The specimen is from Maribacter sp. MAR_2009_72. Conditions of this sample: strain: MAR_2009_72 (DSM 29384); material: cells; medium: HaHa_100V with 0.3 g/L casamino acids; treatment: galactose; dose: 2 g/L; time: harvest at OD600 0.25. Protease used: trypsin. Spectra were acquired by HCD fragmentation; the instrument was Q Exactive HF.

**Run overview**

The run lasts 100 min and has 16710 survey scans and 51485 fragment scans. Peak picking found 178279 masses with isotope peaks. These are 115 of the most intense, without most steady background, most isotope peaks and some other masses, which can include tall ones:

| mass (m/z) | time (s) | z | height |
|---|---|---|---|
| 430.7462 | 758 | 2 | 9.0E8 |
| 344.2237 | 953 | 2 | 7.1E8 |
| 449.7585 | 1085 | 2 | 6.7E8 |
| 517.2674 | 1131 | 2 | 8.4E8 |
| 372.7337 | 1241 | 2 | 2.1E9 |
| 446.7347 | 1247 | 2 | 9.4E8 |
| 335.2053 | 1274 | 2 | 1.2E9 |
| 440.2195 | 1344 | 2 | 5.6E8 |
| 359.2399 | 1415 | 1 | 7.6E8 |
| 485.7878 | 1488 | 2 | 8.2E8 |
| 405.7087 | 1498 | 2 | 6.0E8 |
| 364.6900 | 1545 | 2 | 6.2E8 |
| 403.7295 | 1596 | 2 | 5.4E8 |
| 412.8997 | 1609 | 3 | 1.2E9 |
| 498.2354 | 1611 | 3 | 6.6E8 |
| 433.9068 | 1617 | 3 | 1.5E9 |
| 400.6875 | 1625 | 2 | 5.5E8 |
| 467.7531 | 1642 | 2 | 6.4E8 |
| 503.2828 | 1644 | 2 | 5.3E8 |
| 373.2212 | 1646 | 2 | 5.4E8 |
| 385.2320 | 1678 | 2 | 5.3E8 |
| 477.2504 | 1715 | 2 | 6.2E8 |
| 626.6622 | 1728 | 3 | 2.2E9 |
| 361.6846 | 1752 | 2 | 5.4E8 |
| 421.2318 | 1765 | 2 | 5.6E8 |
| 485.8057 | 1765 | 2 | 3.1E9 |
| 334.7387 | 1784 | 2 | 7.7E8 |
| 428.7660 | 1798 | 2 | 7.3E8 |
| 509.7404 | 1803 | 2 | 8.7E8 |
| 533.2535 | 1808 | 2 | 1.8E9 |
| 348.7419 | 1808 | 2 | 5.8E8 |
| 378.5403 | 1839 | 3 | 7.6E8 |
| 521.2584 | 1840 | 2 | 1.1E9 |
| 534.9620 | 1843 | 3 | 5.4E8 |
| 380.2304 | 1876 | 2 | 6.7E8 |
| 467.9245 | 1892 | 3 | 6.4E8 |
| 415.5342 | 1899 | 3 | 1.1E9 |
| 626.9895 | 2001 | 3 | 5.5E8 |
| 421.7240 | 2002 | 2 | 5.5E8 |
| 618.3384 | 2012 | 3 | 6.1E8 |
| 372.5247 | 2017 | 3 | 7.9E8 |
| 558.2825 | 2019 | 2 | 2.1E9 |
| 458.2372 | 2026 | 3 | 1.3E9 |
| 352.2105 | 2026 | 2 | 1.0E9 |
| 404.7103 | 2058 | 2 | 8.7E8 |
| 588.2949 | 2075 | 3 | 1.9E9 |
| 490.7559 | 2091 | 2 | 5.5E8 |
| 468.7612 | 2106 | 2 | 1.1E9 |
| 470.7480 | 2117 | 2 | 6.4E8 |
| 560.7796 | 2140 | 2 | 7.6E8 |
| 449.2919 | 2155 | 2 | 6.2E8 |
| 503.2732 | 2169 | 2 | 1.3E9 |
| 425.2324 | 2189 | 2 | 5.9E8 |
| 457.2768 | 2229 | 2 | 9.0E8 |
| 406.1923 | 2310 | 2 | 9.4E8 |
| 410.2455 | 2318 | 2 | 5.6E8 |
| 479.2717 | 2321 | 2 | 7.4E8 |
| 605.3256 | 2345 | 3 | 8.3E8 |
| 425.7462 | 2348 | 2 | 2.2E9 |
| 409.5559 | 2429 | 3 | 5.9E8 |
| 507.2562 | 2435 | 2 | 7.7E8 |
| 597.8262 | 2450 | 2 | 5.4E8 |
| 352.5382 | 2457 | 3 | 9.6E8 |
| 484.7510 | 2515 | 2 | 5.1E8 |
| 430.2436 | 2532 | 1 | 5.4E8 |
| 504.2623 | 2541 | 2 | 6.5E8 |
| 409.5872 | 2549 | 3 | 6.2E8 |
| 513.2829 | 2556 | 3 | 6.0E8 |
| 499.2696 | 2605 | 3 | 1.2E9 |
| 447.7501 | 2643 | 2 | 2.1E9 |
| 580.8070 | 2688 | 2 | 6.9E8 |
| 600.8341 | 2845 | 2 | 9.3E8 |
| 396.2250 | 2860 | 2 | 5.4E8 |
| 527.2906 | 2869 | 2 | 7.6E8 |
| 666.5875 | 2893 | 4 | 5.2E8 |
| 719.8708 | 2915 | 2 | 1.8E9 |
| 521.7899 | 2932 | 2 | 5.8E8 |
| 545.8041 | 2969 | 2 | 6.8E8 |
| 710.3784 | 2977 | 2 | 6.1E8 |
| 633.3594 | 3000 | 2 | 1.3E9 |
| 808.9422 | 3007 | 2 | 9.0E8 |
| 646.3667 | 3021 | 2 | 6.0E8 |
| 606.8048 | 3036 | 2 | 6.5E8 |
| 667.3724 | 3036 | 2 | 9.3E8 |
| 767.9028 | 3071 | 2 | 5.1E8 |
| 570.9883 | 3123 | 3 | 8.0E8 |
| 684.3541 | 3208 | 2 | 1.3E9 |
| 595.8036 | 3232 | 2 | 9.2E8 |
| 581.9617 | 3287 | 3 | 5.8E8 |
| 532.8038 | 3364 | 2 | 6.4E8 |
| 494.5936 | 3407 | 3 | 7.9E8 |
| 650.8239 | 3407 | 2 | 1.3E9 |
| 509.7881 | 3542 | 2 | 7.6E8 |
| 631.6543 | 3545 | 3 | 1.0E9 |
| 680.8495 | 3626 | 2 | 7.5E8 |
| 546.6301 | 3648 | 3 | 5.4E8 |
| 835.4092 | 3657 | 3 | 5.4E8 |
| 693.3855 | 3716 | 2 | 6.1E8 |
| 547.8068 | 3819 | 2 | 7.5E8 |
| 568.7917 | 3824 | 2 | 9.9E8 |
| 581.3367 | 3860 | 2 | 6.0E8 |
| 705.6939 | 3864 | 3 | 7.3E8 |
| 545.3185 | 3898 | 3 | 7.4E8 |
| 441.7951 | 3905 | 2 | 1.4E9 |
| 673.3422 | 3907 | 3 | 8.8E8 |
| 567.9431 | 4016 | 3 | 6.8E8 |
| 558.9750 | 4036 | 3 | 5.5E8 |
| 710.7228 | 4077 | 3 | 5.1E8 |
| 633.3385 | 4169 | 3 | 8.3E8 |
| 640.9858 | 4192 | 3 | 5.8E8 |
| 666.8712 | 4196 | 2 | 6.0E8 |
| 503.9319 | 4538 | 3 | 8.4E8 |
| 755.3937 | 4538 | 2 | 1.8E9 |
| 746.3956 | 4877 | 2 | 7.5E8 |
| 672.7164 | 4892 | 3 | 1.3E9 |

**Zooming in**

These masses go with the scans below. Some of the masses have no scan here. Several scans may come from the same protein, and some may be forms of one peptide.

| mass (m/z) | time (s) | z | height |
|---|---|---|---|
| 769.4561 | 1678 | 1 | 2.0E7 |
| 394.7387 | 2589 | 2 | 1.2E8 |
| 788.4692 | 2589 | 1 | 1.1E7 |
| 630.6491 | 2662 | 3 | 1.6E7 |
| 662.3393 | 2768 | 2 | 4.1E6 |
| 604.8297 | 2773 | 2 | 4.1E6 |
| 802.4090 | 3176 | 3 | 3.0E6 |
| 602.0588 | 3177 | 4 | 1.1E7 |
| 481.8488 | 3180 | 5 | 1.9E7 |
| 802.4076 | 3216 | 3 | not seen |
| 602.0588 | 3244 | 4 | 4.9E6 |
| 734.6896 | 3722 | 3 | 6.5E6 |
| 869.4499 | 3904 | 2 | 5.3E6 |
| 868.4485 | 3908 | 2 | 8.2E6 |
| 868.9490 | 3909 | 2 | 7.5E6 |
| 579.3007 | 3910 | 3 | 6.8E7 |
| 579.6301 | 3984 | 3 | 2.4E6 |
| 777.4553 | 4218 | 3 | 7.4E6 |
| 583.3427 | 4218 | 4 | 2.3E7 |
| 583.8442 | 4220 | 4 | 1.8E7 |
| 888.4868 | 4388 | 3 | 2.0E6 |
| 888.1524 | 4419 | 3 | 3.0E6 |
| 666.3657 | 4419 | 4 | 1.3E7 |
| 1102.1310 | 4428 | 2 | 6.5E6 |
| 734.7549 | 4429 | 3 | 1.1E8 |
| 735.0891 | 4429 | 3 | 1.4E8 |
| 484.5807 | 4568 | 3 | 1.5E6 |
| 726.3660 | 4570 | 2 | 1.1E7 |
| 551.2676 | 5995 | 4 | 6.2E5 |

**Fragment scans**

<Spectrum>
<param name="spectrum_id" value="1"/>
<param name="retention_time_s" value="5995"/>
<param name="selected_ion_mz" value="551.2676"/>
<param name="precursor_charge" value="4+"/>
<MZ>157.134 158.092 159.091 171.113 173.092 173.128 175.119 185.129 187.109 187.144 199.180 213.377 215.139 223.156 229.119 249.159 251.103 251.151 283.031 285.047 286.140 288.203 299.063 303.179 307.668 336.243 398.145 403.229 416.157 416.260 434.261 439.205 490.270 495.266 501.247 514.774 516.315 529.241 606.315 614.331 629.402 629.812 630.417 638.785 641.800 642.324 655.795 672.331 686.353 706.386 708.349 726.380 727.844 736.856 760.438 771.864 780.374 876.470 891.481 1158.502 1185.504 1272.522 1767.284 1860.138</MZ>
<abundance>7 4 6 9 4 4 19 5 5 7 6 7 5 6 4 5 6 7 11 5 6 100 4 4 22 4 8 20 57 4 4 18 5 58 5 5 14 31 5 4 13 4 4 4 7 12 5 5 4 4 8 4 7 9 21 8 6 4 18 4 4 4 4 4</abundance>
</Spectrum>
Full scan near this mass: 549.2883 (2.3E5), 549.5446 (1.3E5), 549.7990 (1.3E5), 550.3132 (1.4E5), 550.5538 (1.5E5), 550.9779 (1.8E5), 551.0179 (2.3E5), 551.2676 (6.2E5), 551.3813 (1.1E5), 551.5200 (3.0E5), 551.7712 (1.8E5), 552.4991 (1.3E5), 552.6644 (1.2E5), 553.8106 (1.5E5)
Best hit: DYHIISGGTDNHMMLIDLR as its M+1 isotope
Probability correct: 99%
Annotated peaks:
y2+	288.203
b3+	416.157
b4+	529.241
y6+	760.438
y3+	403.229
y1+	175.119
y7+	891.481
y4+	516.315
y5+	629.402
b5+	642.324
y13++	736.856
b3-H2O+	398.145
y12++	708.349
y14-NH3++	771.864
int(HI)	251.151
y13-H2O++	727.844
y14++	780.374
int(HI-CO)	223.156
a2+	251.103
a4+	501.247
b12++	655.795
y8++	514.774
a5+	614.331
int(ID)	229.119
y1-NH3+	158.092

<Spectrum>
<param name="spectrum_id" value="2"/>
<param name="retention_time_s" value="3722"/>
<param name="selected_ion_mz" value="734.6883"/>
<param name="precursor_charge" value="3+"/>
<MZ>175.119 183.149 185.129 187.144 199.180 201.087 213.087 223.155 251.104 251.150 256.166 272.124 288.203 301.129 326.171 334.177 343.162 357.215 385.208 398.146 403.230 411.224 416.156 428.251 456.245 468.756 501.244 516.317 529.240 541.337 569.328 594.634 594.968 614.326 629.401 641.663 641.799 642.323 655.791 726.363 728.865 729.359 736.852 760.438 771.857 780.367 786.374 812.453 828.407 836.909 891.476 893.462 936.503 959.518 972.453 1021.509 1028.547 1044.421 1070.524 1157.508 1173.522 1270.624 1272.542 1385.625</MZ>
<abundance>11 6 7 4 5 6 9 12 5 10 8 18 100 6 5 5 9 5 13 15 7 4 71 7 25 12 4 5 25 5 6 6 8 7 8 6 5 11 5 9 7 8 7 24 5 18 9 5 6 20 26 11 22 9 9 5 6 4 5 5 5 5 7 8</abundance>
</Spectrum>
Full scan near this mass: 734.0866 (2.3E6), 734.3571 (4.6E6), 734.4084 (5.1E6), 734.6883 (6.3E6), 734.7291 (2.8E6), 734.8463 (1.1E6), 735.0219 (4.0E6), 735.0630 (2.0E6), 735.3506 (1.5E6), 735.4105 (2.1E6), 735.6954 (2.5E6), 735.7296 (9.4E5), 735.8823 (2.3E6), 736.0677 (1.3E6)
Best hit: DYHIISGGTDNHMMLIDLR as its M+1 isotope
Probability correct: 99%
Annotated peaks:
y2+	288.203
b3+	416.156
y7+	891.476
b4+	529.240
y6+	760.438
y15++	836.909
y14++	780.367
b3-H2O+	398.146
int(HI-CO)	223.155
b5+	642.323
y1+	175.119
int(HI)	251.150
b7+	786.374
y5+	629.401
b6+	729.359
y13++	736.852
y3+	403.230
a5+	614.326
y8+	1028.547
int(YH)	301.129
y4+	516.317
b11+	1173.522
y14-NH3++	771.857
b12++	655.791
a2+	251.104
a4+	501.244

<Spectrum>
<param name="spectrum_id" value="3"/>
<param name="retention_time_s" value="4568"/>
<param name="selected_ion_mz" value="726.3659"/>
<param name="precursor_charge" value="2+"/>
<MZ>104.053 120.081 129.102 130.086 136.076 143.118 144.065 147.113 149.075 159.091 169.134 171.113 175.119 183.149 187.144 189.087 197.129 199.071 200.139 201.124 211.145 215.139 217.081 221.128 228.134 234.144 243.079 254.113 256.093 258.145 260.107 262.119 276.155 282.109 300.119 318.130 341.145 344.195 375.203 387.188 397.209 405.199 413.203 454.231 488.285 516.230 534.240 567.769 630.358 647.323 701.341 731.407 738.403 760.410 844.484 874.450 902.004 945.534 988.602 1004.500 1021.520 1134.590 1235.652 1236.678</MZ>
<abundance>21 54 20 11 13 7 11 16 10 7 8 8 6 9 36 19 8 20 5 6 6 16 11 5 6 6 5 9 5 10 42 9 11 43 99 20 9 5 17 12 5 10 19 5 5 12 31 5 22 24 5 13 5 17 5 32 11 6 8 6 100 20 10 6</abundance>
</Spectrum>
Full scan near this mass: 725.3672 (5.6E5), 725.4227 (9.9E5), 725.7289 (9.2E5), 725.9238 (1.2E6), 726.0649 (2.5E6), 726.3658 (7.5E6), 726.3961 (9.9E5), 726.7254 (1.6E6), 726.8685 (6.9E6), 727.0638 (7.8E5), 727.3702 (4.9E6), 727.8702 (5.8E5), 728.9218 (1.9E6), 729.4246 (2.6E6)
Best hit: DTTIFNLIEEEK
Probability correct: 99%
Annotated peaks:
y8+	1021.520
b3-H2O+	300.119
imm. F	120.081
int(TI-CO)	187.144
y7+	874.450
y4+	534.240
y5+	647.323
y1-H2O+	129.102
b2-H2O+	199.071
b3+	318.130
b4-H2O+	413.203
a2+	189.087
int(IFN)	375.203
y6+	760.410
int(TI)	215.139
y1+	147.113
y3-H2O+	387.188
y4-H2O+	516.230
y2+	276.155
y1-NH3+	130.086
b2+	217.081
y3+	405.199
y10+	1235.652
y2-H2O+	258.145
int(FN)	262.119
int(TI-H2O)	197.129
int(NL)	228.134
y8-NH3+	1004.500
int(NL-CO)	200.139
int(IFNL)	488.285

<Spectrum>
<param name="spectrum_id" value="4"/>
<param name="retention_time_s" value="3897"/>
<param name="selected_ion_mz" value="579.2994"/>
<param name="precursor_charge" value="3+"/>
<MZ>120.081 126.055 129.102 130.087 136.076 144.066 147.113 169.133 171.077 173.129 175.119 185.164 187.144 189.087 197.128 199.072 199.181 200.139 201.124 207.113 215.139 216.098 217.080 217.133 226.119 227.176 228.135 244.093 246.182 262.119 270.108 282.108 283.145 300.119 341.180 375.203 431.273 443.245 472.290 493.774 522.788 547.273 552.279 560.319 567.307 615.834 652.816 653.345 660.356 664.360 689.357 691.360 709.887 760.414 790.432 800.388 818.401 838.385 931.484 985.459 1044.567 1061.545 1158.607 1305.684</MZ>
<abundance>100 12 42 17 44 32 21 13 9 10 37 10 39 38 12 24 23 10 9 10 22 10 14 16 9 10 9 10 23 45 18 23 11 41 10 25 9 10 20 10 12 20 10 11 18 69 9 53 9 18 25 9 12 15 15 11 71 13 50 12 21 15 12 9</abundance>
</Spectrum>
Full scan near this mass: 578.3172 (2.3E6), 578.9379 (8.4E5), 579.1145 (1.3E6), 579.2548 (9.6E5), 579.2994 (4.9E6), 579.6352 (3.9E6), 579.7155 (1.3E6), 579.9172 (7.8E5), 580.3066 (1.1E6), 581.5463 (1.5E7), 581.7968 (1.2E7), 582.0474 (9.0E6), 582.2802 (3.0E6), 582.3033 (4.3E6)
Relative to scan 3, the neutral mass is about 284.16 Da heavier. Shared peaks include scan 3's b2+. Moved by the same mass: scan 3's y1+ to 431.273 (y3+ here), y2+ to 560.319 (y4+ here), y3+ to 689.357 (y5+ here), y4+ to 818.401 (y6+ here), y5+ to 931.484 (y7+ here).
Best hit: DTTIFNLIEEEKQR
Probability correct: 99%
Annotated peaks:
imm. F	120.081
y6+	818.401
y10++	653.345
y7+	931.484
int(FN)	262.119
b3-H2O+	300.119
int(TI-CO)	187.144
a2+	189.087
y1+	175.119
int(IFN)	375.203
y5+	689.357
b2-H2O+	199.072
int(LI-CO)	199.181
int(TI)	215.139
y8+	1044.567
y12++	760.414
b2+	217.080
y11++	709.887
y8++	522.788
int(TI-H2O)	197.128
y9+	1158.607
y6-H2O+	800.388
y4+	560.319
int(NL-CO)	200.139
int(LI)	227.176
y3+	431.273
y10+	1305.684
int(NL)	228.135

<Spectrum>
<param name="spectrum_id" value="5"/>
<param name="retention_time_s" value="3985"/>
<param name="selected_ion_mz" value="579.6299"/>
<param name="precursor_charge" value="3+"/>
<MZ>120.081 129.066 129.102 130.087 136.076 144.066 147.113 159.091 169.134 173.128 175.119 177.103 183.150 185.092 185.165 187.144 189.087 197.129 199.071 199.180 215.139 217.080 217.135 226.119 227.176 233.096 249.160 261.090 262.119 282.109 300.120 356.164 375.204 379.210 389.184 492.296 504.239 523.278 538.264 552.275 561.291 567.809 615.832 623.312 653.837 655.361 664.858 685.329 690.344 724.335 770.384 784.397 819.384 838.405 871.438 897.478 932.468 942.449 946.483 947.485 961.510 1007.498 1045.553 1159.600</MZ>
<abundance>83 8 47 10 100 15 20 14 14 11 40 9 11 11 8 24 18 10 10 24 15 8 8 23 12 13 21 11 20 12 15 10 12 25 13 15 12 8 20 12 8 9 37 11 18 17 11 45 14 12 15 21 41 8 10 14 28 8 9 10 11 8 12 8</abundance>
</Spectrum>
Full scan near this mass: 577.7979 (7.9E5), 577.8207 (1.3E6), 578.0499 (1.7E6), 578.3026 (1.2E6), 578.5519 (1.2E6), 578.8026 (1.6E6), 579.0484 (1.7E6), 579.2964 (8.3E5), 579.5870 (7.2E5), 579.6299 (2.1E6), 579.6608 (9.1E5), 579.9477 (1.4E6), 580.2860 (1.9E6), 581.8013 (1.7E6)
Compared with scan 4, the neutral mass is about 0.99 Da heavier. Recurring here: that scan's b2+ and y1+. Shifted by that mass, divided by the ion's charge: scan 4's y5+ to 690.344, y6+ to 819.384, y7+ to 932.468, y8+ to 1045.553, y8++ to 523.278.
Best hit: DTTIFNLIEEEKQ(+0.98)R
Probability correct: 98%
Annotated peaks:
imm. F	120.081
y6+	819.384
y1+	175.119
y7+	932.468
a2+	189.087
y10++	653.837
b3-H2O+	300.120
y5+	690.344
int(IFN)	375.204
y8+	1045.553
b2-H2O+	199.071
y8++	523.278
y9+	1159.600
b2+	217.080
y4+	561.291

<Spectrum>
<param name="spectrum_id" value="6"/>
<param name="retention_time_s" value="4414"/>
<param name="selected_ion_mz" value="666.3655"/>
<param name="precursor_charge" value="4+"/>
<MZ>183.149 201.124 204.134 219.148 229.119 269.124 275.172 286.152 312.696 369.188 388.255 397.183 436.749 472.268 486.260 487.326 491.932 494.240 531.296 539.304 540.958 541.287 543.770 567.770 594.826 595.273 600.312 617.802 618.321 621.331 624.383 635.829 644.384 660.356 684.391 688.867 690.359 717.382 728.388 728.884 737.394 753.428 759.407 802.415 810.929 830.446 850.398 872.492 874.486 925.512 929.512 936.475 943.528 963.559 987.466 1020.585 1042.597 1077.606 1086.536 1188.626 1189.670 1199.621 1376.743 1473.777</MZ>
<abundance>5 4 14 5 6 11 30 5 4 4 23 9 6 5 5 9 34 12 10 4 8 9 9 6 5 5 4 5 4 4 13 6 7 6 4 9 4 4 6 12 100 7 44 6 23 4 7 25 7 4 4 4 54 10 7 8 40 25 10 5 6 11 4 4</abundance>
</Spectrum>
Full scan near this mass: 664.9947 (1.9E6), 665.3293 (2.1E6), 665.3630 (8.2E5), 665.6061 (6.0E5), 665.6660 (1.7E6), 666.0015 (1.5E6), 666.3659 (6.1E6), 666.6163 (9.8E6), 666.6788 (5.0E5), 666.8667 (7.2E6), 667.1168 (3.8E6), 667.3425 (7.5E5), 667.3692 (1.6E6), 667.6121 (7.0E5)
Best hit: KMSALLDLAVFPGNQGGPLEHVIAGK
Probability correct: 99%
Annotated peaks:
y15++	737.394
b9+	943.528
b7+	759.407
b10+	1042.597
y15+++	491.932
y3+	275.172
y11+	1077.606
b8+	872.492
y16++	810.929
y4+	388.255
y2+	204.134
y6+	624.383
y15-NH3++	728.884
int(PGN)	269.124
y9+	963.559
b5+	531.296
y16+++ 13C	541.287
y5+	487.326
y14++	688.867
int(PGNQ)	397.183
y16+++	540.958
y10+	1020.585
y7+	753.428
b6+	644.384
b11+	1189.670
b8++	436.749
y15-H2O++	728.388
int(LD)	229.119
y16-NH3++	802.415
y13++	660.356
b9++	472.268
y12-NH3++	594.826
b9-H2O+	925.512
y15+	1473.777
y6++	312.696
int(LD-CO)	201.124
y11++	539.304

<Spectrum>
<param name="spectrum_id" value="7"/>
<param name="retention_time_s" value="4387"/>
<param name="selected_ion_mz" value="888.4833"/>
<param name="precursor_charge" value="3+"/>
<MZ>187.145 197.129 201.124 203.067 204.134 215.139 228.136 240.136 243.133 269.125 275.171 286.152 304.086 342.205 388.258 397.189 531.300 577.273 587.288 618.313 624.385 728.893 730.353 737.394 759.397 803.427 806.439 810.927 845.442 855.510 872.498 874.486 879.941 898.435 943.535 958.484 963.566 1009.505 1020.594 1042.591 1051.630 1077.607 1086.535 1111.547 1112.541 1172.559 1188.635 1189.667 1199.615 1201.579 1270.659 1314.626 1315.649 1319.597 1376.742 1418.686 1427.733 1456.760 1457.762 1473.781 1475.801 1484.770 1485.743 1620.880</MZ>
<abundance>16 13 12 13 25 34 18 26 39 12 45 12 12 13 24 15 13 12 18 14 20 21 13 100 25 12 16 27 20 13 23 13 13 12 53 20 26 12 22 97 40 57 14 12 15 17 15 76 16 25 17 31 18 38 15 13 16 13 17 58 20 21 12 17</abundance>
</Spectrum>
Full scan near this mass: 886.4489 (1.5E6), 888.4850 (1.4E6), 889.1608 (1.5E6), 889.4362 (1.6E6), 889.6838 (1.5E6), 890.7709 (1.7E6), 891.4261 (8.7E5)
Best hit: KMSALLDLAVFPGNQGGPLEHVIAGK as its M+1 isotope
Probability correct: 99%
Annotated peaks:
y15++	737.394
b10+	1042.591
b11+	1189.667
y15+	1473.781
y11+	1077.607
b9+	943.535
y3+	275.171
int(LE)	243.133
int(LE-CO)	215.139
y16++	810.927
y9+	963.566
b7+	759.397
y2+	204.134
y4+	388.258
b8+	872.498
y10+	1020.594
y15-NH3++	728.893
y6+	624.385
b14+	1457.762
y16+	1620.880
y14+	1376.742
y12-NH3+	1188.635
b5+	531.300
y15-NH3+	1456.760
int(LLD)	342.205
int(PGN)	269.125

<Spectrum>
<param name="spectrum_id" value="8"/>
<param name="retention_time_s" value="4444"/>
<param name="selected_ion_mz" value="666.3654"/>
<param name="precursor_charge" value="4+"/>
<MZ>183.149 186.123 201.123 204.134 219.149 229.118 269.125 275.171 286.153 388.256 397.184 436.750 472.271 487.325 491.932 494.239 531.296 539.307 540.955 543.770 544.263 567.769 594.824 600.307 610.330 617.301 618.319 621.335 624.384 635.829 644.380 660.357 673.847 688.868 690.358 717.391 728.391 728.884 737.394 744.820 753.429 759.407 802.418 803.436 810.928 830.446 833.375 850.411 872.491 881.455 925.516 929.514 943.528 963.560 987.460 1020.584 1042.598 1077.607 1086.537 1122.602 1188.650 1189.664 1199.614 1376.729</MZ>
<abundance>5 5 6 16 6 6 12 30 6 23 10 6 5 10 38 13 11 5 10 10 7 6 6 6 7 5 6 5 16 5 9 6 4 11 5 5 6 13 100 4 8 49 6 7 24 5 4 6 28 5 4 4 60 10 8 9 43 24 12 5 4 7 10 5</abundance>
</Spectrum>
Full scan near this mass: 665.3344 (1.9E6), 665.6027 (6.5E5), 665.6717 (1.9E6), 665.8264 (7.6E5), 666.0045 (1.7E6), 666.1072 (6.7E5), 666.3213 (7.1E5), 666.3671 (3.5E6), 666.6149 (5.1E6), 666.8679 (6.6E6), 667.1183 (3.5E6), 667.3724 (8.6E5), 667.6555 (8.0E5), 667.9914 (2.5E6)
The same precursor as scan 6. Recurring here: scan 6's y11+, y11++, y13++, y14++, y15++, y15+++, y16++ and y16+++.
Best hit: KMSALLDLAVFPGNQGGPLEHVIAGK
Probability correct: 99%
Annotated peaks:
y15++	737.394
b9+	943.528
b7+	759.407
b10+	1042.598
y15+++	491.932
y3+	275.171
b8+	872.491
y16++	810.928
y11+	1077.607
y4+	388.256
y2+	204.134
y6+	624.384
y15-NH3++	728.884
int(PGN)	269.125
b5+	531.296
y14++	688.868
y9+	963.560
int(PGNQ)	397.184
y5+	487.325
y16+++	540.955
y10+	1020.584
b6+	644.380
y7+	753.429
b11+	1189.664
b8++	436.750
y12-NH3++	594.824
int(LD)	229.118
y15-H2O++	728.391
y16-NH3++	802.418
y13++	660.357
int(LD-CO)	201.123
y2-H2O+	186.123
b9++	472.271
y14+	1376.729
y11++	539.307
b9-H2O+	925.516

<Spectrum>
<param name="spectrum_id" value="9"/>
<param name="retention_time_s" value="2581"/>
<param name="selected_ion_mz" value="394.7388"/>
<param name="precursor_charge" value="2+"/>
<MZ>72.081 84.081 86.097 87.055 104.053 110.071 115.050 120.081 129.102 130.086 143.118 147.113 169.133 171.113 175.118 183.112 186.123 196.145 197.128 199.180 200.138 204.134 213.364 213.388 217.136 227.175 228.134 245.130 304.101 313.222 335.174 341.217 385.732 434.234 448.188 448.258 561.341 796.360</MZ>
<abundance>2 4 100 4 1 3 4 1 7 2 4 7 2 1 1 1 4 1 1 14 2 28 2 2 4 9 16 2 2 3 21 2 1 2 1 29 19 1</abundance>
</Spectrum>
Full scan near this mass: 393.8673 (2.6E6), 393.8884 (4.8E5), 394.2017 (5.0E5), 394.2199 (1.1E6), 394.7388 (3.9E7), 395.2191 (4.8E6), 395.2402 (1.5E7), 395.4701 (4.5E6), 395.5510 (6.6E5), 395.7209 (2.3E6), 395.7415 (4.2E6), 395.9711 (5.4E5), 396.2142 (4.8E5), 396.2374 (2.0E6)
Best hit: GGLILMGK
Probability correct: 98%
Annotated peaks:
imm. L/I	86.097
y4+	448.258
y2+	204.134
y3+	335.174
y5+	561.341
b3+	228.134
int(LI-CO)	199.180
int(LI)	227.175
y1-H2O+	129.102
y1+	147.113
imm. K-NH3	84.081
int(GL-CO)	143.118
int(LM-CO)	217.136
y2-H2O+	186.123
a2+	87.055
b2+	115.050
a4+	313.222
a3+	200.138
b4+	341.217
y1-NH3+	130.086
int(LM)	245.130
p-H2O++	385.732
int(GL)	171.113
imm. M	104.053

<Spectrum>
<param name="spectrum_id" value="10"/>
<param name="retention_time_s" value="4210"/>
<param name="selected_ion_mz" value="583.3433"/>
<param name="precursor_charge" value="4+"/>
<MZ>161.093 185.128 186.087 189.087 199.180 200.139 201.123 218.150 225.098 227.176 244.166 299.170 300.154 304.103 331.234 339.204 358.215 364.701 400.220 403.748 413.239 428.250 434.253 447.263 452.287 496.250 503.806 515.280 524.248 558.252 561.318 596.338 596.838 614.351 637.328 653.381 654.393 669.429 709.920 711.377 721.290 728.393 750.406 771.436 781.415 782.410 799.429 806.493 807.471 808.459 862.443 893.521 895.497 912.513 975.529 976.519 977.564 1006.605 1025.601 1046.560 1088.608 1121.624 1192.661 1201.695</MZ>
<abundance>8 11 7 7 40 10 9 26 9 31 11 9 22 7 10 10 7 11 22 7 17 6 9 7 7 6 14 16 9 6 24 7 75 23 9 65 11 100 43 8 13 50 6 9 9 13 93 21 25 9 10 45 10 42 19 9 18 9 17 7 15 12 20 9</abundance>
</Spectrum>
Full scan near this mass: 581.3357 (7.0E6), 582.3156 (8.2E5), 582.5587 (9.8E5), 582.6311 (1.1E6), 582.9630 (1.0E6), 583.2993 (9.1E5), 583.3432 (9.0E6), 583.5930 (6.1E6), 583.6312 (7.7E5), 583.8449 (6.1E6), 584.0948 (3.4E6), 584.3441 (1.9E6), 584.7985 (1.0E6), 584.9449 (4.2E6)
Best hit: KIADSVNAILLADISHPAGLIAK
Probability correct: 99%
Annotated peaks:
y7+	669.429
b8+	799.429
y12++	596.838
y13++	653.381
b7+	728.393
y9+	893.521
y14++	709.920
b9+	912.513
int(IL-CO)	199.180
int(IL)	227.176
y2+	218.150
y11++	561.318
b6+	614.351
int(IAD)	300.154
b8++	400.220
y8+	806.493
y12+	1192.661
int(LLAD)	413.239
b10+	1025.601
b5+	515.280
y10++	503.806
b8-NH3+	782.410
y11+	1121.624
int(IA)	185.128
b7++	364.701
b9-NH3+	895.497
y3+	331.234
y2-H2O+	200.139
int(PAGL)	339.204
y2-NH3+	201.123
int(SH)	225.098
b8-H2O+	781.415
int(NAI)	299.170
a8+	771.436
y10+	1006.605
y8++	403.748
int(PAGLI)	452.287
y9++	447.263
b6-H2O+	596.338
int(NA)	186.087
b4+	428.250

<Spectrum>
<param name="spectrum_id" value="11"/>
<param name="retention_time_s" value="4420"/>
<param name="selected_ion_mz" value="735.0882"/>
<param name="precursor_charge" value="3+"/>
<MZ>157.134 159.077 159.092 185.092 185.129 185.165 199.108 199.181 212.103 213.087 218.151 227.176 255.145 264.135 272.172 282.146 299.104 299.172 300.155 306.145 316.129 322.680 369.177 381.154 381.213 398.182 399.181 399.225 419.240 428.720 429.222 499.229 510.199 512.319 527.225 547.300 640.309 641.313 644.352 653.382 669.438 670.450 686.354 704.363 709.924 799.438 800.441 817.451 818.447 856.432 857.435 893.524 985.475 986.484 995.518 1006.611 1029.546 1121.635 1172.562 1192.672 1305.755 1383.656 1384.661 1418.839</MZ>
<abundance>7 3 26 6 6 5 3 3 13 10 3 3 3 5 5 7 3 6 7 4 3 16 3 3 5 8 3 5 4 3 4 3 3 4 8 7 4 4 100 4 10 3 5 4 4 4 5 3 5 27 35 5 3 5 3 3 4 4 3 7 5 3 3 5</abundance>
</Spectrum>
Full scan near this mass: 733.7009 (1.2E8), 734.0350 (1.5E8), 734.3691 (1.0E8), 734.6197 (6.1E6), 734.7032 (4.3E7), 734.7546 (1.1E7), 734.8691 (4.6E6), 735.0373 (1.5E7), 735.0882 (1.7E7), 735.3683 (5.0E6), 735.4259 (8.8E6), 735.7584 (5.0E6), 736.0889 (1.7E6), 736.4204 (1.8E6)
Best hit: IADSVNAILLADISHPAGLIAK as its M+1 isotope
Probability correct: 60%
Other possibilities: IADSVNALLLADISHPAGLIAK as its M+1 isotope [25%]
Mass alone cannot separate the I and L versions.
Annotated peaks (first sequence):
y7+	669.438
b3-H2O+	282.146
y12+	1192.672
b3+	300.155
a2+	157.134
b2+	185.129
y13+	1305.755
y14+	1418.839
y9+	893.524
y11+	1121.635
y14++	709.924
y13++	653.382
y10+	1006.611
y2+	218.151
b4-H2O+	369.177

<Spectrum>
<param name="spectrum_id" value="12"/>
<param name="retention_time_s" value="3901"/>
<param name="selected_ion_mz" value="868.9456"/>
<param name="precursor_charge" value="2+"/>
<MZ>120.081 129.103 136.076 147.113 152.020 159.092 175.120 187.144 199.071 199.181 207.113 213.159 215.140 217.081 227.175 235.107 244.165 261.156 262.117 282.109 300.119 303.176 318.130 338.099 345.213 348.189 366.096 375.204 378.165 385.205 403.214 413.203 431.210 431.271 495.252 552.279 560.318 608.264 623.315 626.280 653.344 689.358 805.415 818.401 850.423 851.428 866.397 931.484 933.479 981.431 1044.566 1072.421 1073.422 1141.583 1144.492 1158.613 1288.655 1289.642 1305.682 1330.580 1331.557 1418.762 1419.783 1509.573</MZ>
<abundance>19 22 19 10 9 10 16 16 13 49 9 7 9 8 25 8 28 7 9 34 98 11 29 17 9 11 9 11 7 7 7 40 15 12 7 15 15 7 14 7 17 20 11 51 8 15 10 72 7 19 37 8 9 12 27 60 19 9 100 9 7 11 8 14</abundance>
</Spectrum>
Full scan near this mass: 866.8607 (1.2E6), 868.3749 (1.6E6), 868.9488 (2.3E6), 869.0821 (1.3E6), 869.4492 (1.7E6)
Best hit: DTTIFNLIEEEKQR as its M+1 isotope
Probability correct: 99%
Annotated peaks:
y10+	1305.682
b3-H2O+	300.119
y7+	931.484
y9+	1158.613
y6+	818.401
int(LI-CO)	199.181
b4-H2O+	413.203
y8+	1044.566
b3+	318.130
int(LI)	227.175
y5+	689.358
y10-NH3+	1288.655
imm. F	120.081
y10++	653.344
y1+	175.120
int(TI-CO)	187.144
y4+	560.318
b4+	431.210
b2-H2O+	199.071
y9-NH3+	1141.583
y3+	431.271
y11+	1418.762
b7+	805.415
int(IFN)	375.204
y2+	303.176
int(TI)	215.140
int(FN)	262.117
b2+	217.081

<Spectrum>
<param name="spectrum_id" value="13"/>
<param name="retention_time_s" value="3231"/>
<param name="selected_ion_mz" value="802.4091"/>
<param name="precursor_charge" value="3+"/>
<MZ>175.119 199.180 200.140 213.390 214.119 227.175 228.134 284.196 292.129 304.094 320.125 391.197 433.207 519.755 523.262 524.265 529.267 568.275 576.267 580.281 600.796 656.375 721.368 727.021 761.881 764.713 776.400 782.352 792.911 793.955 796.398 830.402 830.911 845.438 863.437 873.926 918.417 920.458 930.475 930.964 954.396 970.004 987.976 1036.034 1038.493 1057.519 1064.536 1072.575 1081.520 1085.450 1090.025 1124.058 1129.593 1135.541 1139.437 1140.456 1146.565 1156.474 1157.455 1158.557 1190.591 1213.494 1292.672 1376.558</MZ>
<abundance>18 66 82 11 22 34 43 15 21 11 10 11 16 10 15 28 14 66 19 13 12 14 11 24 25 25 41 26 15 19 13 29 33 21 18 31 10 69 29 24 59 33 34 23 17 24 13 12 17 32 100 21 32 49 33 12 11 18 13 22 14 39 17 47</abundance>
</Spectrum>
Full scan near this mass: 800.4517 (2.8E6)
Best hit: ILGFDLSHGGHLTHGSPVNFSGR
Probability correct: 99%
Annotated peaks:
y21++	1090.025
y9+	920.458
a2+	199.180
y7+	776.400
b2+	227.175
y19++	987.976
y16++ 13C	830.911
y17++	873.926
y16++	830.402
y18++	930.475
y22+++	764.713
y15++	761.881
y21+++	727.021
y10+	1057.519
y11+	1158.557
int(FSG)	292.129
y8+	863.437
y1+	175.119
y21-NH3++	1081.520
int(LGFD)	433.207
b3+	284.196
y10++	529.267
p-H2O+++	796.398
y5+	580.281
y22++	1146.565
int(GFD)	320.125
Probably mixed in: NIYGAMGDNENFMK (2+, m/z 802.35): b2+ 228.134, b3+ 391.197, y6+ 782.352, y8+ 954.396, y10+ 1156.474, y11+ 1213.494, y12+ 1376.558

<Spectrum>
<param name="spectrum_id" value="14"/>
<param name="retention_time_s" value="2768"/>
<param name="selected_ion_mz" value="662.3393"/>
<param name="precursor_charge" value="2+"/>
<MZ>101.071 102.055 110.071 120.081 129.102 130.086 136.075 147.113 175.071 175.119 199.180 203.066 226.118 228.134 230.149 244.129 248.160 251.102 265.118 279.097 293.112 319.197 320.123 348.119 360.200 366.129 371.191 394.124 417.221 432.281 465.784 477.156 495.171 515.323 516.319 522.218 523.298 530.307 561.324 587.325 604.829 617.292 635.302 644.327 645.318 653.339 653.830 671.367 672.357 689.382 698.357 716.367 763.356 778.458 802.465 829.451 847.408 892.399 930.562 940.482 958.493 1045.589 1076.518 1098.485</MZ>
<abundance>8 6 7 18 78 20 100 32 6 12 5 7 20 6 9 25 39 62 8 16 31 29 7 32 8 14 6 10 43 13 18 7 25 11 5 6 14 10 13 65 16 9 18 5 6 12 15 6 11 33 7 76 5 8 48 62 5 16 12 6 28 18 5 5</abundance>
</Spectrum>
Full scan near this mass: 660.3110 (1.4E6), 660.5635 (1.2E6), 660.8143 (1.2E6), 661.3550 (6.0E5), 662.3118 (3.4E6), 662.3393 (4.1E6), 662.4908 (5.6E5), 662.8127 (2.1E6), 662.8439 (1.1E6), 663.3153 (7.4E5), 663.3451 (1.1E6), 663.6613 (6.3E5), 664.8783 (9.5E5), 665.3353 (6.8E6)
Best hit: DYDKIQEIATK
Probability correct: 99%
Annotated peaks:
imm. Y	136.075
y1-H2O+	129.102
a2+	251.102
y7+	802.465
y2+	248.160
y6+	689.382
y1+	147.113
y3+	319.197
int(DK)	244.129
y1-NH3+	130.086
y9+	1045.589
y8++	465.784
b5+	635.302
b7+	892.399
b2+	279.097
y10++	604.829
p-NH3++	653.830
y9++	523.298
a3+	366.129
y5+	561.324
y4+	432.281
y8+	930.562
p-H2O++	653.339
y6-NH3+	672.357
b3+	394.124
b5-H2O+	617.292
y2-H2O+	230.149
imm. Q	101.071
b4+	522.218
int(IQE)	371.191
imm. E	102.055
y6-H2O+	671.367
b6+	763.356
b9+	1076.518

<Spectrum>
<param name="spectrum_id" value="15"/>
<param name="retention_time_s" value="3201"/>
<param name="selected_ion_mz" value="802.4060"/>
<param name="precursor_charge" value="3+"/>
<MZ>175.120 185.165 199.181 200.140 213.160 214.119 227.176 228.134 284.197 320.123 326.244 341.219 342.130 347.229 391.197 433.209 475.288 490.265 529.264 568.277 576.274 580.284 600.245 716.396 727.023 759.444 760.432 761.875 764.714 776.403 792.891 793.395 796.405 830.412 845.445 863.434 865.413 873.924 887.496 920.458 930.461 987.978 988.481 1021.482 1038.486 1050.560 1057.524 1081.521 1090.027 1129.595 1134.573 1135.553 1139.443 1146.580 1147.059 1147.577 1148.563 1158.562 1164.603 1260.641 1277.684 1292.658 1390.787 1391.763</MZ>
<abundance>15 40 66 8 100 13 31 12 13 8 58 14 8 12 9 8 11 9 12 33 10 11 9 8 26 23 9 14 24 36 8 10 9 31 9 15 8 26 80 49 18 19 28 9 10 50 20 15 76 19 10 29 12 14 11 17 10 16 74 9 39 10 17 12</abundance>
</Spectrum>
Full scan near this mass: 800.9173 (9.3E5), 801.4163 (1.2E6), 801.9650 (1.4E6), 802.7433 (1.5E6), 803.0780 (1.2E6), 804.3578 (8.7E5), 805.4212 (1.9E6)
The same precursor as scan 13. Recurring here: scan 13's y16++, y17++, y18++, y19++, y21++, y21+++, y22++ and y22+++.
Best hit: ILGFDLSHGGHLTHGSPVNFSGR
Probability correct: 99%
Annotated peaks:
y21++	1090.027
a2+	199.181
y9+	920.458
y7+	776.403
y16++	830.412
b2+	227.176
y19++ 13C	988.481
y17++	873.924
y21+++	727.023
y22+++	764.714
y10+	1057.524
y19++	987.978
y18++	930.461
y11+	1158.562
y1+	175.120
y8+	863.434
y21-NH3++	1081.521
y15++	761.875
y22++	1146.580
b3+	284.197
y10++	529.264
y5+	580.284
b11+	1134.573
p-H2O+++	796.405
int(GFD)	320.123
y17-NH3++	865.413
int(LGFD)	433.209

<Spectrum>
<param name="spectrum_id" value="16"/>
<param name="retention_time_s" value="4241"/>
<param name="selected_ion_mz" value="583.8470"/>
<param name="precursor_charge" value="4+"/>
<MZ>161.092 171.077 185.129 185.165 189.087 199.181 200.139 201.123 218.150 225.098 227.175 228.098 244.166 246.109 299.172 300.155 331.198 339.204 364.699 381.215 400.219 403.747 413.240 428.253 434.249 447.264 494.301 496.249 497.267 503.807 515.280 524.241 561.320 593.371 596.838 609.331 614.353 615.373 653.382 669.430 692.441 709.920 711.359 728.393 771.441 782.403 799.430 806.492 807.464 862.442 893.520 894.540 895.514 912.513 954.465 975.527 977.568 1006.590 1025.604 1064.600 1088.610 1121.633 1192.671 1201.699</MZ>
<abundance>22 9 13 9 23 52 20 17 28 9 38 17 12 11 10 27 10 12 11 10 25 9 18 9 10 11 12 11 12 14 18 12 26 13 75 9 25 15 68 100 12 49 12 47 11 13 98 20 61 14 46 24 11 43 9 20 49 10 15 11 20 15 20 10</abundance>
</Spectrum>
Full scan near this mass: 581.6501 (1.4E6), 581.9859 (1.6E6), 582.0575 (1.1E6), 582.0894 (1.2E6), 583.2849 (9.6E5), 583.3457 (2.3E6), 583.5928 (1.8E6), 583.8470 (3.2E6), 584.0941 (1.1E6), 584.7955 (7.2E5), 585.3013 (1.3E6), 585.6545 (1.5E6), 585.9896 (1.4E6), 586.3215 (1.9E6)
Best hit: KIADSVNAILLADISHPAGLIAK as its M+2 isotope
Probability correct: 99%
Annotated peaks:
y7+	669.430
b8+	799.430
y12++	596.838
y13++	653.382
int(IL-CO)	199.181
y14++	709.920
b7+	728.393
y9+	893.520
b9+	912.513
int(IL)	227.175
y2+	218.150
int(IAD)	300.155
y11++	561.320
b6+	614.353
b8++	400.219
y2-H2O+	200.139
y12+	1192.671
y8+	806.492
b5+	515.280
int(LLAD)	413.240
y2-NH3+	201.123
b10+	1025.604
y11+	1121.633
y10++	503.807
int(IA)	185.129
b8-NH3+	782.403
b5-H2O+	497.267
b7-NH3+	711.359
int(PAGL)	339.204
y9++	447.264
b7++	364.699
a8+	771.441
int(NAI)	299.172
y10+	1006.590
y8++	403.747
b4+	428.253
int(SH)	225.098

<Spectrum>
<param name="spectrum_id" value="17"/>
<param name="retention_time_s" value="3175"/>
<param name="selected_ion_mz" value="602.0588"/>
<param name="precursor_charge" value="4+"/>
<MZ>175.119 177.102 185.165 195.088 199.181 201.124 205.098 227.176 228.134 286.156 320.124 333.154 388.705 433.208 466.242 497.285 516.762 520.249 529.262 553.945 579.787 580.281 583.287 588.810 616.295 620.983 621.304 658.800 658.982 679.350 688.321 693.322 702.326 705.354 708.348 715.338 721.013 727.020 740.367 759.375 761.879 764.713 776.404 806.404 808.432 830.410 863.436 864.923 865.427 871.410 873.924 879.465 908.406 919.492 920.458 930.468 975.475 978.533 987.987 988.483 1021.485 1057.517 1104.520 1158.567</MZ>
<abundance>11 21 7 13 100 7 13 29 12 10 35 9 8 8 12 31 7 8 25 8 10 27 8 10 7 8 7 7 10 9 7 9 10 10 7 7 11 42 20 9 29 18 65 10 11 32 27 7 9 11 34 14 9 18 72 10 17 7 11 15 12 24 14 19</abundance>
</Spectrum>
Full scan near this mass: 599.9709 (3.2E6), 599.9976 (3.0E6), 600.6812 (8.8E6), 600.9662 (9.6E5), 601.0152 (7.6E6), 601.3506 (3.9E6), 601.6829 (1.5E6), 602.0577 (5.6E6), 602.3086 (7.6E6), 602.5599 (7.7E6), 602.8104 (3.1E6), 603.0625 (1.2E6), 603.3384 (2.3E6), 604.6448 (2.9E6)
The same neutral mass as scan 13, in a different charge state. The peaks in common include that scan's y11+, y15++, y16++, y17++, y18++, y19++, y21+++ and y22+++.
Best hit: ILGFDLSHGGHLTHGSPVNFSGR
Probability correct: 99%
Annotated peaks:
a2+	199.181
y9+	920.458
y7+	776.404
y21+++	727.020
int(GFD)	320.124
y17++	873.924
y16++	830.410
y15++	761.879
b2+	227.176
y5+	580.281
y8+	863.436
y10++	529.262
y10+	1057.517
int(GF-CO)	177.102
y11+	1158.567
y22+++	764.713
y19++ 13C	988.483
int(HG)	195.088
int(GF)	205.098
y4+	466.242
y19++	987.987
y1+	175.119
y19+++	658.982
b16-H2O++	806.404
y18++	930.468
y11++	579.787
y17-H2O++ 13C	865.427
y7-NH3+	759.375
y6+	679.350
y7++	388.705
int(LGFD)	433.208
y16+++	553.945
y17-H2O++	864.923
int(LS)	201.124

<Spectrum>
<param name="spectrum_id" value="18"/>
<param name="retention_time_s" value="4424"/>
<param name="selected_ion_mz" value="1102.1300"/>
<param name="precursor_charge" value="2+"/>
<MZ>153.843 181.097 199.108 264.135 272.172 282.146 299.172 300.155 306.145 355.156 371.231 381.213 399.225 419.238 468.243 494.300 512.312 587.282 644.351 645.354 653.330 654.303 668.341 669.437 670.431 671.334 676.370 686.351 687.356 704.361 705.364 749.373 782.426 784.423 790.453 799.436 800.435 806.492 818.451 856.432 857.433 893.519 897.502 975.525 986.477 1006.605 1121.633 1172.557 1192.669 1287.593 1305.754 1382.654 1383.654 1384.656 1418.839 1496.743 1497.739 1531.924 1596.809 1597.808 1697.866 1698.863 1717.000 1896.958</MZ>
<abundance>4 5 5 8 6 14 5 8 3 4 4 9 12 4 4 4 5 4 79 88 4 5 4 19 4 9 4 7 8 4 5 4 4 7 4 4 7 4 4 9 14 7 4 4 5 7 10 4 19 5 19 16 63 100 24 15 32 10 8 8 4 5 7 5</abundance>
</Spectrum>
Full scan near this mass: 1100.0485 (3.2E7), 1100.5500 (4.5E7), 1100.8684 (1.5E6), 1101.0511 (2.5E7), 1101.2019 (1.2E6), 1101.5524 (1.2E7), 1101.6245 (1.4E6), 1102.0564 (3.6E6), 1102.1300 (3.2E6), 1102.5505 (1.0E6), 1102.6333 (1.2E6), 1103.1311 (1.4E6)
Best hit: IADSVNAILLADISHPAGLIAK as its M+1 isotope
Probability correct: 65%
Other possibilities: IADSVNALLLADISHPAGLIAK as its M+1 isotope [30%]
Mass alone cannot separate the I and L versions.
Annotated peaks (first sequence):
y14+	1418.839
y12+	1192.669
y13+	1305.754
y7+	669.437
b3-H2O+	282.146
y11+	1121.633
y15+	1531.924
b7+	671.334
b3+	300.155
y10+	1006.605
b8+	784.423
y9+	893.519
y17+	1717.000
int(NAI)	299.172
b7-NH3+	654.303
b9+	897.502
y8+	806.492
b7-H2O+	653.330
b5-H2O+	468.243

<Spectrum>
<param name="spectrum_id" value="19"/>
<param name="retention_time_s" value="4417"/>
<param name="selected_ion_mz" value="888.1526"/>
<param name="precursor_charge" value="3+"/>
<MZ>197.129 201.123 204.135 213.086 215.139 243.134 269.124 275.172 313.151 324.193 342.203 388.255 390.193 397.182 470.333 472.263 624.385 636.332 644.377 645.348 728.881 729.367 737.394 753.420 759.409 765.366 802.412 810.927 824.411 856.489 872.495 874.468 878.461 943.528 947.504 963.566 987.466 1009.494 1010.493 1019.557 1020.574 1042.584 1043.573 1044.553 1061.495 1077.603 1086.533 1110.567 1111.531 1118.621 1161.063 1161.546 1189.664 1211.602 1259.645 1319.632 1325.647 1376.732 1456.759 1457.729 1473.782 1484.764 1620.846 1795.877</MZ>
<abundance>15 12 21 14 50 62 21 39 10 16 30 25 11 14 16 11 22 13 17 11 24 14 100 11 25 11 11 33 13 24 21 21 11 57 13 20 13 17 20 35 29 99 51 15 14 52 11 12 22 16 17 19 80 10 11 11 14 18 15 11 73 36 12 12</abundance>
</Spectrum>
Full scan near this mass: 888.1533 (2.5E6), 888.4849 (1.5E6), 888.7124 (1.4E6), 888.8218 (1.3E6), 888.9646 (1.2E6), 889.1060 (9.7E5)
The same neutral mass as scan 6, at another charge and at about the same time. The peaks in common include that scan's y6+, y7+, y9+, y10+, y11+, y15+, y15++ and y16++.
Best hit: KMSALLDLAVFPGNQGGPLEHVIAGK
Probability correct: 99%
Annotated peaks:
y15++	737.394
b10+	1042.584
b11+	1189.664
y15+	1473.782
int(LE)	243.134
b9+	943.528
y11+	1077.603
int(LE-CO)	215.139
y3+	275.172
y16++	810.927
int(LLD)	342.203
y10+	1020.574
y4+	388.255
b7+	759.409
y15-NH3++	728.881
y6+	624.385
b8+	872.495
y2+	204.135
int(PGN)	269.124
y9+	963.566
y14+	1376.732
b6+	644.377
y15-NH3+	1456.759
int(PGNQ)	397.182
y16+	1620.846
y7+	753.420
b9++	472.263
y16-NH3++	802.412

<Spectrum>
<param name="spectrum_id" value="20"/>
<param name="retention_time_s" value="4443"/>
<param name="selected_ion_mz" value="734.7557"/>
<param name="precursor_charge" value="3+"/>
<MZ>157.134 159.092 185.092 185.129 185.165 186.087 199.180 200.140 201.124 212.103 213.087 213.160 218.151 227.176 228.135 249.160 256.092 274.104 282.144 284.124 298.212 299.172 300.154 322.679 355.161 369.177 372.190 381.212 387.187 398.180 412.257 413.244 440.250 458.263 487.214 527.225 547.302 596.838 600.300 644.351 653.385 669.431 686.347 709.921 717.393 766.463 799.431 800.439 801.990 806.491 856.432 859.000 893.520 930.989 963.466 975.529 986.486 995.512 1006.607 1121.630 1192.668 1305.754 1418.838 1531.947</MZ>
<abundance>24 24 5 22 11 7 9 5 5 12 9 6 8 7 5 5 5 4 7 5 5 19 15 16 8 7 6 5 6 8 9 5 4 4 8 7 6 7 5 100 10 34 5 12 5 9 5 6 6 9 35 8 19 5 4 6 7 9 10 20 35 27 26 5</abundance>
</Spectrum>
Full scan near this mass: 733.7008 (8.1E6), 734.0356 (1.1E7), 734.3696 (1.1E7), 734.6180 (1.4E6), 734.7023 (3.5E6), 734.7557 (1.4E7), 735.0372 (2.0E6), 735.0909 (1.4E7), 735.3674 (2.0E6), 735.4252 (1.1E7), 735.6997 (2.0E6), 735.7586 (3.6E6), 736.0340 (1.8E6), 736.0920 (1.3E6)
Compared with scan 10, this peptide measures about 128.10 Da lighter. Shared peaks include scan 10's y8+, y9+, y10+, y11+, y12+, y12++, y13++ and y14++. Moved by the same mass: scan 10's b4+ to 300.154 (b3+ here), b5+ to 387.187 (b4+ here), b7+ to 600.300 (b6+ here).
Best hit: IADSVNAILLADISHPAGLIAK
Probability correct: 70%
Other possibilities: IADSVNALLLADISHPAGLIAK [25%]
Mass alone cannot separate the I and L versions.
Annotated peaks (first sequence):
y12+	1192.668
y7+	669.431
y13+	1305.754
y14+	1418.838
a2+	157.134
b2+	185.129
y11+	1121.630
y9+	893.520
int(NAI)	299.172
b3+	300.154
y14++	709.921
y10+	1006.607
y13++	653.385
y8+	806.491
int(NAIL)	412.257
int(IL-CO)	199.180
y15++	766.463
y2+	218.151
y17++	859.000
b4-H2O+	369.177
int(NA)	186.087
int(IL)	227.176
b3-H2O+	282.144
y12++	596.838
b4+	387.187
int(SVNA)	372.190
y16++	801.990
b6+	600.300
y2-NH3+	201.124
int(ADS-H2O)	256.092
y2-H2O+	200.140
int(AIL)	298.212
int(ADS)	274.104

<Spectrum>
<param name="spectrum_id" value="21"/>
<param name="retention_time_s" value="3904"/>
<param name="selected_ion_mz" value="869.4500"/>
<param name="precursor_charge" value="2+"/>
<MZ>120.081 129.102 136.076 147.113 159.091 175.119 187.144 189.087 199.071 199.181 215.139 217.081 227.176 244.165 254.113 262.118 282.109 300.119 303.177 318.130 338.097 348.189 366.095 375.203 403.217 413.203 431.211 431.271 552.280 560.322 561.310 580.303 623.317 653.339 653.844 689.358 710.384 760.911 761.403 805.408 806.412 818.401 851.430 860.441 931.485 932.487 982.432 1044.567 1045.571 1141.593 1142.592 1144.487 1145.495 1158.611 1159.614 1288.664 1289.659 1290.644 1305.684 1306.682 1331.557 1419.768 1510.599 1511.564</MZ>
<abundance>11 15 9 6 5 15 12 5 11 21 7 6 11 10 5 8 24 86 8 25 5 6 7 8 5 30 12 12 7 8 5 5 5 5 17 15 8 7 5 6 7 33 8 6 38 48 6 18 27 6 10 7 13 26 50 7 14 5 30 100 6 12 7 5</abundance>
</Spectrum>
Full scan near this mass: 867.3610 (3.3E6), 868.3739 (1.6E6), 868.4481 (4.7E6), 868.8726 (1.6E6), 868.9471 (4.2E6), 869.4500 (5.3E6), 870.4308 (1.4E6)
Best hit: DTTIFNLIEEEKQR as its M+2 isotope
Probability correct: 99%
Annotated peaks:
y10+ 13C	1306.682
b3-H2O+	300.119
y9+ 13C	1159.614
y7+ 13C	932.487
y7+	931.485
y6+	818.401
y10+	1305.684
b4-H2O+	413.203
y8+ 13C	1045.571
y9+	1158.611
b3+	318.130
int(LI-CO)	199.181
y8+	1044.567
y10++ 13C	653.844
y5+	689.358
y1+	175.119
y10-NH3+ 13C	1289.659
int(TI-CO)	187.144
y3+	431.271
b4+	431.211
int(LI)	227.176
imm. F	120.081
b2-H2O+	199.071
y9-NH3+ 13C	1142.592
int(IFN)	375.203
y2+	303.177
int(FN)	262.118
int(TI)	215.139
y10-NH3+	1288.664
b7+ 13C	806.412
y9-NH3+	1141.593
b2+	217.081
b7+	805.408
a2+	189.087
y10++	653.339
a4+	403.217

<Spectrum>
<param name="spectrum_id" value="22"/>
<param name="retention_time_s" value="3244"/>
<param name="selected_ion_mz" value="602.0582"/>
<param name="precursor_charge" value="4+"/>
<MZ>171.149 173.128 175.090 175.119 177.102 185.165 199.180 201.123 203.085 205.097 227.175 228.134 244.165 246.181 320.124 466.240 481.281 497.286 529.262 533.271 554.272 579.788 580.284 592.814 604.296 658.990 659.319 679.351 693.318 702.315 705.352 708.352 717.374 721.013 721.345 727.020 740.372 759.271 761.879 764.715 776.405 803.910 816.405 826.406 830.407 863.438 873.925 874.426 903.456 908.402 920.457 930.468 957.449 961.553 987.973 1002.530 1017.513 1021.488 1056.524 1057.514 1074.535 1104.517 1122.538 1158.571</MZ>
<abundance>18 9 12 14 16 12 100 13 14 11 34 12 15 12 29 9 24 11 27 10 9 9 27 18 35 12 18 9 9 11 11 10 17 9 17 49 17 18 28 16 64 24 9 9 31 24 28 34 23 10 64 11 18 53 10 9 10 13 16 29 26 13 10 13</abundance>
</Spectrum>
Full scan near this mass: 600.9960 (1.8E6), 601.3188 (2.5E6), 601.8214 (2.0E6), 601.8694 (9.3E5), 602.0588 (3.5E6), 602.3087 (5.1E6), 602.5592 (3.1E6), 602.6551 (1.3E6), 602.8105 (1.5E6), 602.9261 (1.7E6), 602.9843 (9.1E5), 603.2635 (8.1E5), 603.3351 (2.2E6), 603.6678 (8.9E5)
The same neutral mass as scan 13, at another charge and at about the same time. Recurring here: scan 13's y11+, y15++, y16++, y17++, y18++, y19++, y21+++ and y22+++.
Best hit: ILGFDLSHGGHLTHGSPVNFSGR
Probability correct: 99%
Annotated peaks:
a2+	199.180
y9+	920.457
y7+	776.405
y21+++	727.020
b2+	227.175
y17++ 13C	874.426
y16++	830.407
int(GFD)	320.124
y10+	1057.514
y17++	873.925
y15++	761.879
y10++	529.262
y5+	580.284
y8+	863.438
y19+++ 13C	659.319
y22+++	764.715
int(GF-CO)	177.102
y1+	175.119
y11+	1158.571
int(LS)	201.123
y19+++	658.990
y18++	930.468
int(GF)	205.097
y19++	987.973
y4+	466.240
y6+	679.351
y11++	579.788
int(LS-CO)	173.128

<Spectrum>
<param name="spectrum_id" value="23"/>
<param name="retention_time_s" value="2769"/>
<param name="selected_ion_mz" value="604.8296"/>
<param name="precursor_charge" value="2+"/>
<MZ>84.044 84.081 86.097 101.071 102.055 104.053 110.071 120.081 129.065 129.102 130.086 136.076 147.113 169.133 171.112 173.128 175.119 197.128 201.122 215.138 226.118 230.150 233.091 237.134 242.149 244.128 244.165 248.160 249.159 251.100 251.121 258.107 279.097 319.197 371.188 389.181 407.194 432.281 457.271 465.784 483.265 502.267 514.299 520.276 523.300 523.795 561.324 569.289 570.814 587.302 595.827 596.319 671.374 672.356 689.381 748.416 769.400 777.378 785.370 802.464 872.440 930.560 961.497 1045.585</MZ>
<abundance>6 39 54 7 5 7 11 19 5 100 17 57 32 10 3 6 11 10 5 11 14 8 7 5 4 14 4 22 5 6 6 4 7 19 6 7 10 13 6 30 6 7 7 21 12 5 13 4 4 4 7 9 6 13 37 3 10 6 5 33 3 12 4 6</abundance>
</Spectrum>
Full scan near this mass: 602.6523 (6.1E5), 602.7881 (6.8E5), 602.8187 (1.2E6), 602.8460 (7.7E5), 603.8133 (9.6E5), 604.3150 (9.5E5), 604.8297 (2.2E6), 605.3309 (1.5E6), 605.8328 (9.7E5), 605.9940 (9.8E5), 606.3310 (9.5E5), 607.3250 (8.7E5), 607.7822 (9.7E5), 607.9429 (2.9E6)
Compared with scan 14, this peptide measures about 115.02 Da lighter. Recurring here: that scan's y4+, y5+, y6+, y7+, y8+, y8++, y9+ and y9++. Moved by the same mass: scan 14's b3+ to 279.097 (b2+ here), b4+ to 407.194 (b3+ here), b5+ to 520.276 (b4+ here), b7+ to 777.378 (b6+ here), b9+ to 961.497 (b8+ here).
Best hit: YDKIQEIATK
Probability correct: 99%
Annotated peaks:
y1-H2O+	129.102
imm. Y	136.076
imm. L/I	86.097
imm. K-NH3	84.081
y6+	689.381
y7+	802.464
y1+	147.113
y8++	465.784
y2+	248.160
b4+	520.276
y3+	319.197
y1-NH3+	130.086
int(DK)	244.128
y4+	432.281
y5+	561.324
y6-NH3+	672.356
y9++	523.300
y8+	930.560
b3+	407.194
p-NH3++	596.319
y2-H2O+	230.150
b4-H2O+	502.267
p-H2O++	595.827
b2+	279.097
b3-H2O+	389.181
imm. Q	101.071
y8-NH3++	457.271
a2+	251.100
imm. E-H2O	84.044
b6+	777.378
y6-H2O+	671.374
y9+	1045.585
imm. E	102.055
b8+	961.497
int(QE)	258.107
int(IQ)	242.149

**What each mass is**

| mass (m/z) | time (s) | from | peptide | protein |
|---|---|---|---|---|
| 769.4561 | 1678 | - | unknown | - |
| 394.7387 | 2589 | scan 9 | GGLILMGK | glyA |
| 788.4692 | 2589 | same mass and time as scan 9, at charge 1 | GGLILMGK | glyA |
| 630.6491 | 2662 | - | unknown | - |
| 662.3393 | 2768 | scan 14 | DYDKIQEIATK | glyA |
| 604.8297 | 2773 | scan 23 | YDKIQEIATK | glyA |
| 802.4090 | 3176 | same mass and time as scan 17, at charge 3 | ILGFDLSHGGHLTHGSPVNFSGR | glyA |
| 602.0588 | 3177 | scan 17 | ILGFDLSHGGHLTHGSPVNFSGR | glyA |
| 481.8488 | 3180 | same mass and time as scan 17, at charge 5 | ILGFDLSHGGHLTHGSPVNFSGR | glyA |
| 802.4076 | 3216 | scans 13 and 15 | ILGFDLSHGGHLTHGSPVNFSGR | glyA |
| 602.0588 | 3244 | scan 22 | ILGFDLSHGGHLTHGSPVNFSGR | glyA |
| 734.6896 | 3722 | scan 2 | DYHIISGGTDNHMMLIDLR as its M+1 isotope | a variant or close relative of glyA |
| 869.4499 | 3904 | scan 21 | DTTIFNLIEEEKQR as its M+2 isotope | glyA |
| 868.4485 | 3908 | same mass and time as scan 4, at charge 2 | DTTIFNLIEEEKQR | glyA |
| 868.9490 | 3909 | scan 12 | DTTIFNLIEEEKQR as its M+1 isotope | glyA |
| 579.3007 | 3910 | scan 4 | DTTIFNLIEEEKQR | glyA |
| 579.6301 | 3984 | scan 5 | DTTIFNLIEEEKQ(+0.98)R | glyA |
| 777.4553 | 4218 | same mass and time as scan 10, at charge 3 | KIADSVNAILLADISHPAGLIAK | glyA |
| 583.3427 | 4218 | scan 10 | KIADSVNAILLADISHPAGLIAK | glyA |
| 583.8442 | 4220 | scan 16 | KIADSVNAILLADISHPAGLIAK as its M+2 isotope | glyA |
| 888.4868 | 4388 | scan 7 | KMSALLDLAVFPGNQGGPLEHVIAGK as its M+1 isotope | glyA |
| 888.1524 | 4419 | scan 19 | KMSALLDLAVFPGNQGGPLEHVIAGK | glyA |
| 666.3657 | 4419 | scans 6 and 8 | KMSALLDLAVFPGNQGGPLEHVIAGK | glyA |
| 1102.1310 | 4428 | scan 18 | IADSVNAILLADISHPAGLIAK as its M+1 isotope (I or L uncertain) | glyA |
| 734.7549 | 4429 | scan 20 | IADSVNAILLADISHPAGLIAK (I or L uncertain) | glyA |
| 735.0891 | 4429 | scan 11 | IADSVNAILLADISHPAGLIAK as its M+1 isotope (I or L uncertain) | glyA |
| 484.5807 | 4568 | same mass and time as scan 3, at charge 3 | DTTIFNLIEEEK | glyA |
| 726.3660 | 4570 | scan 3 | DTTIFNLIEEEK | glyA |
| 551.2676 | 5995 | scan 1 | DYHIISGGTDNHMMLIDLR as its M+1 isotope | a variant or close relative of glyA |

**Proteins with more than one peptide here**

- Scans 1, 2, 3, 4, 5, 6, 7, 8, 9, 10, 11, 12, 13, 14, 15, 16, 17, 18, 19, 20, 21, 22 and 23: 10 peptides of Serine hydroxymethyltransferase (glyA, A0ABY0U9V5, Maribacter dokdonensis) or of its close relatives.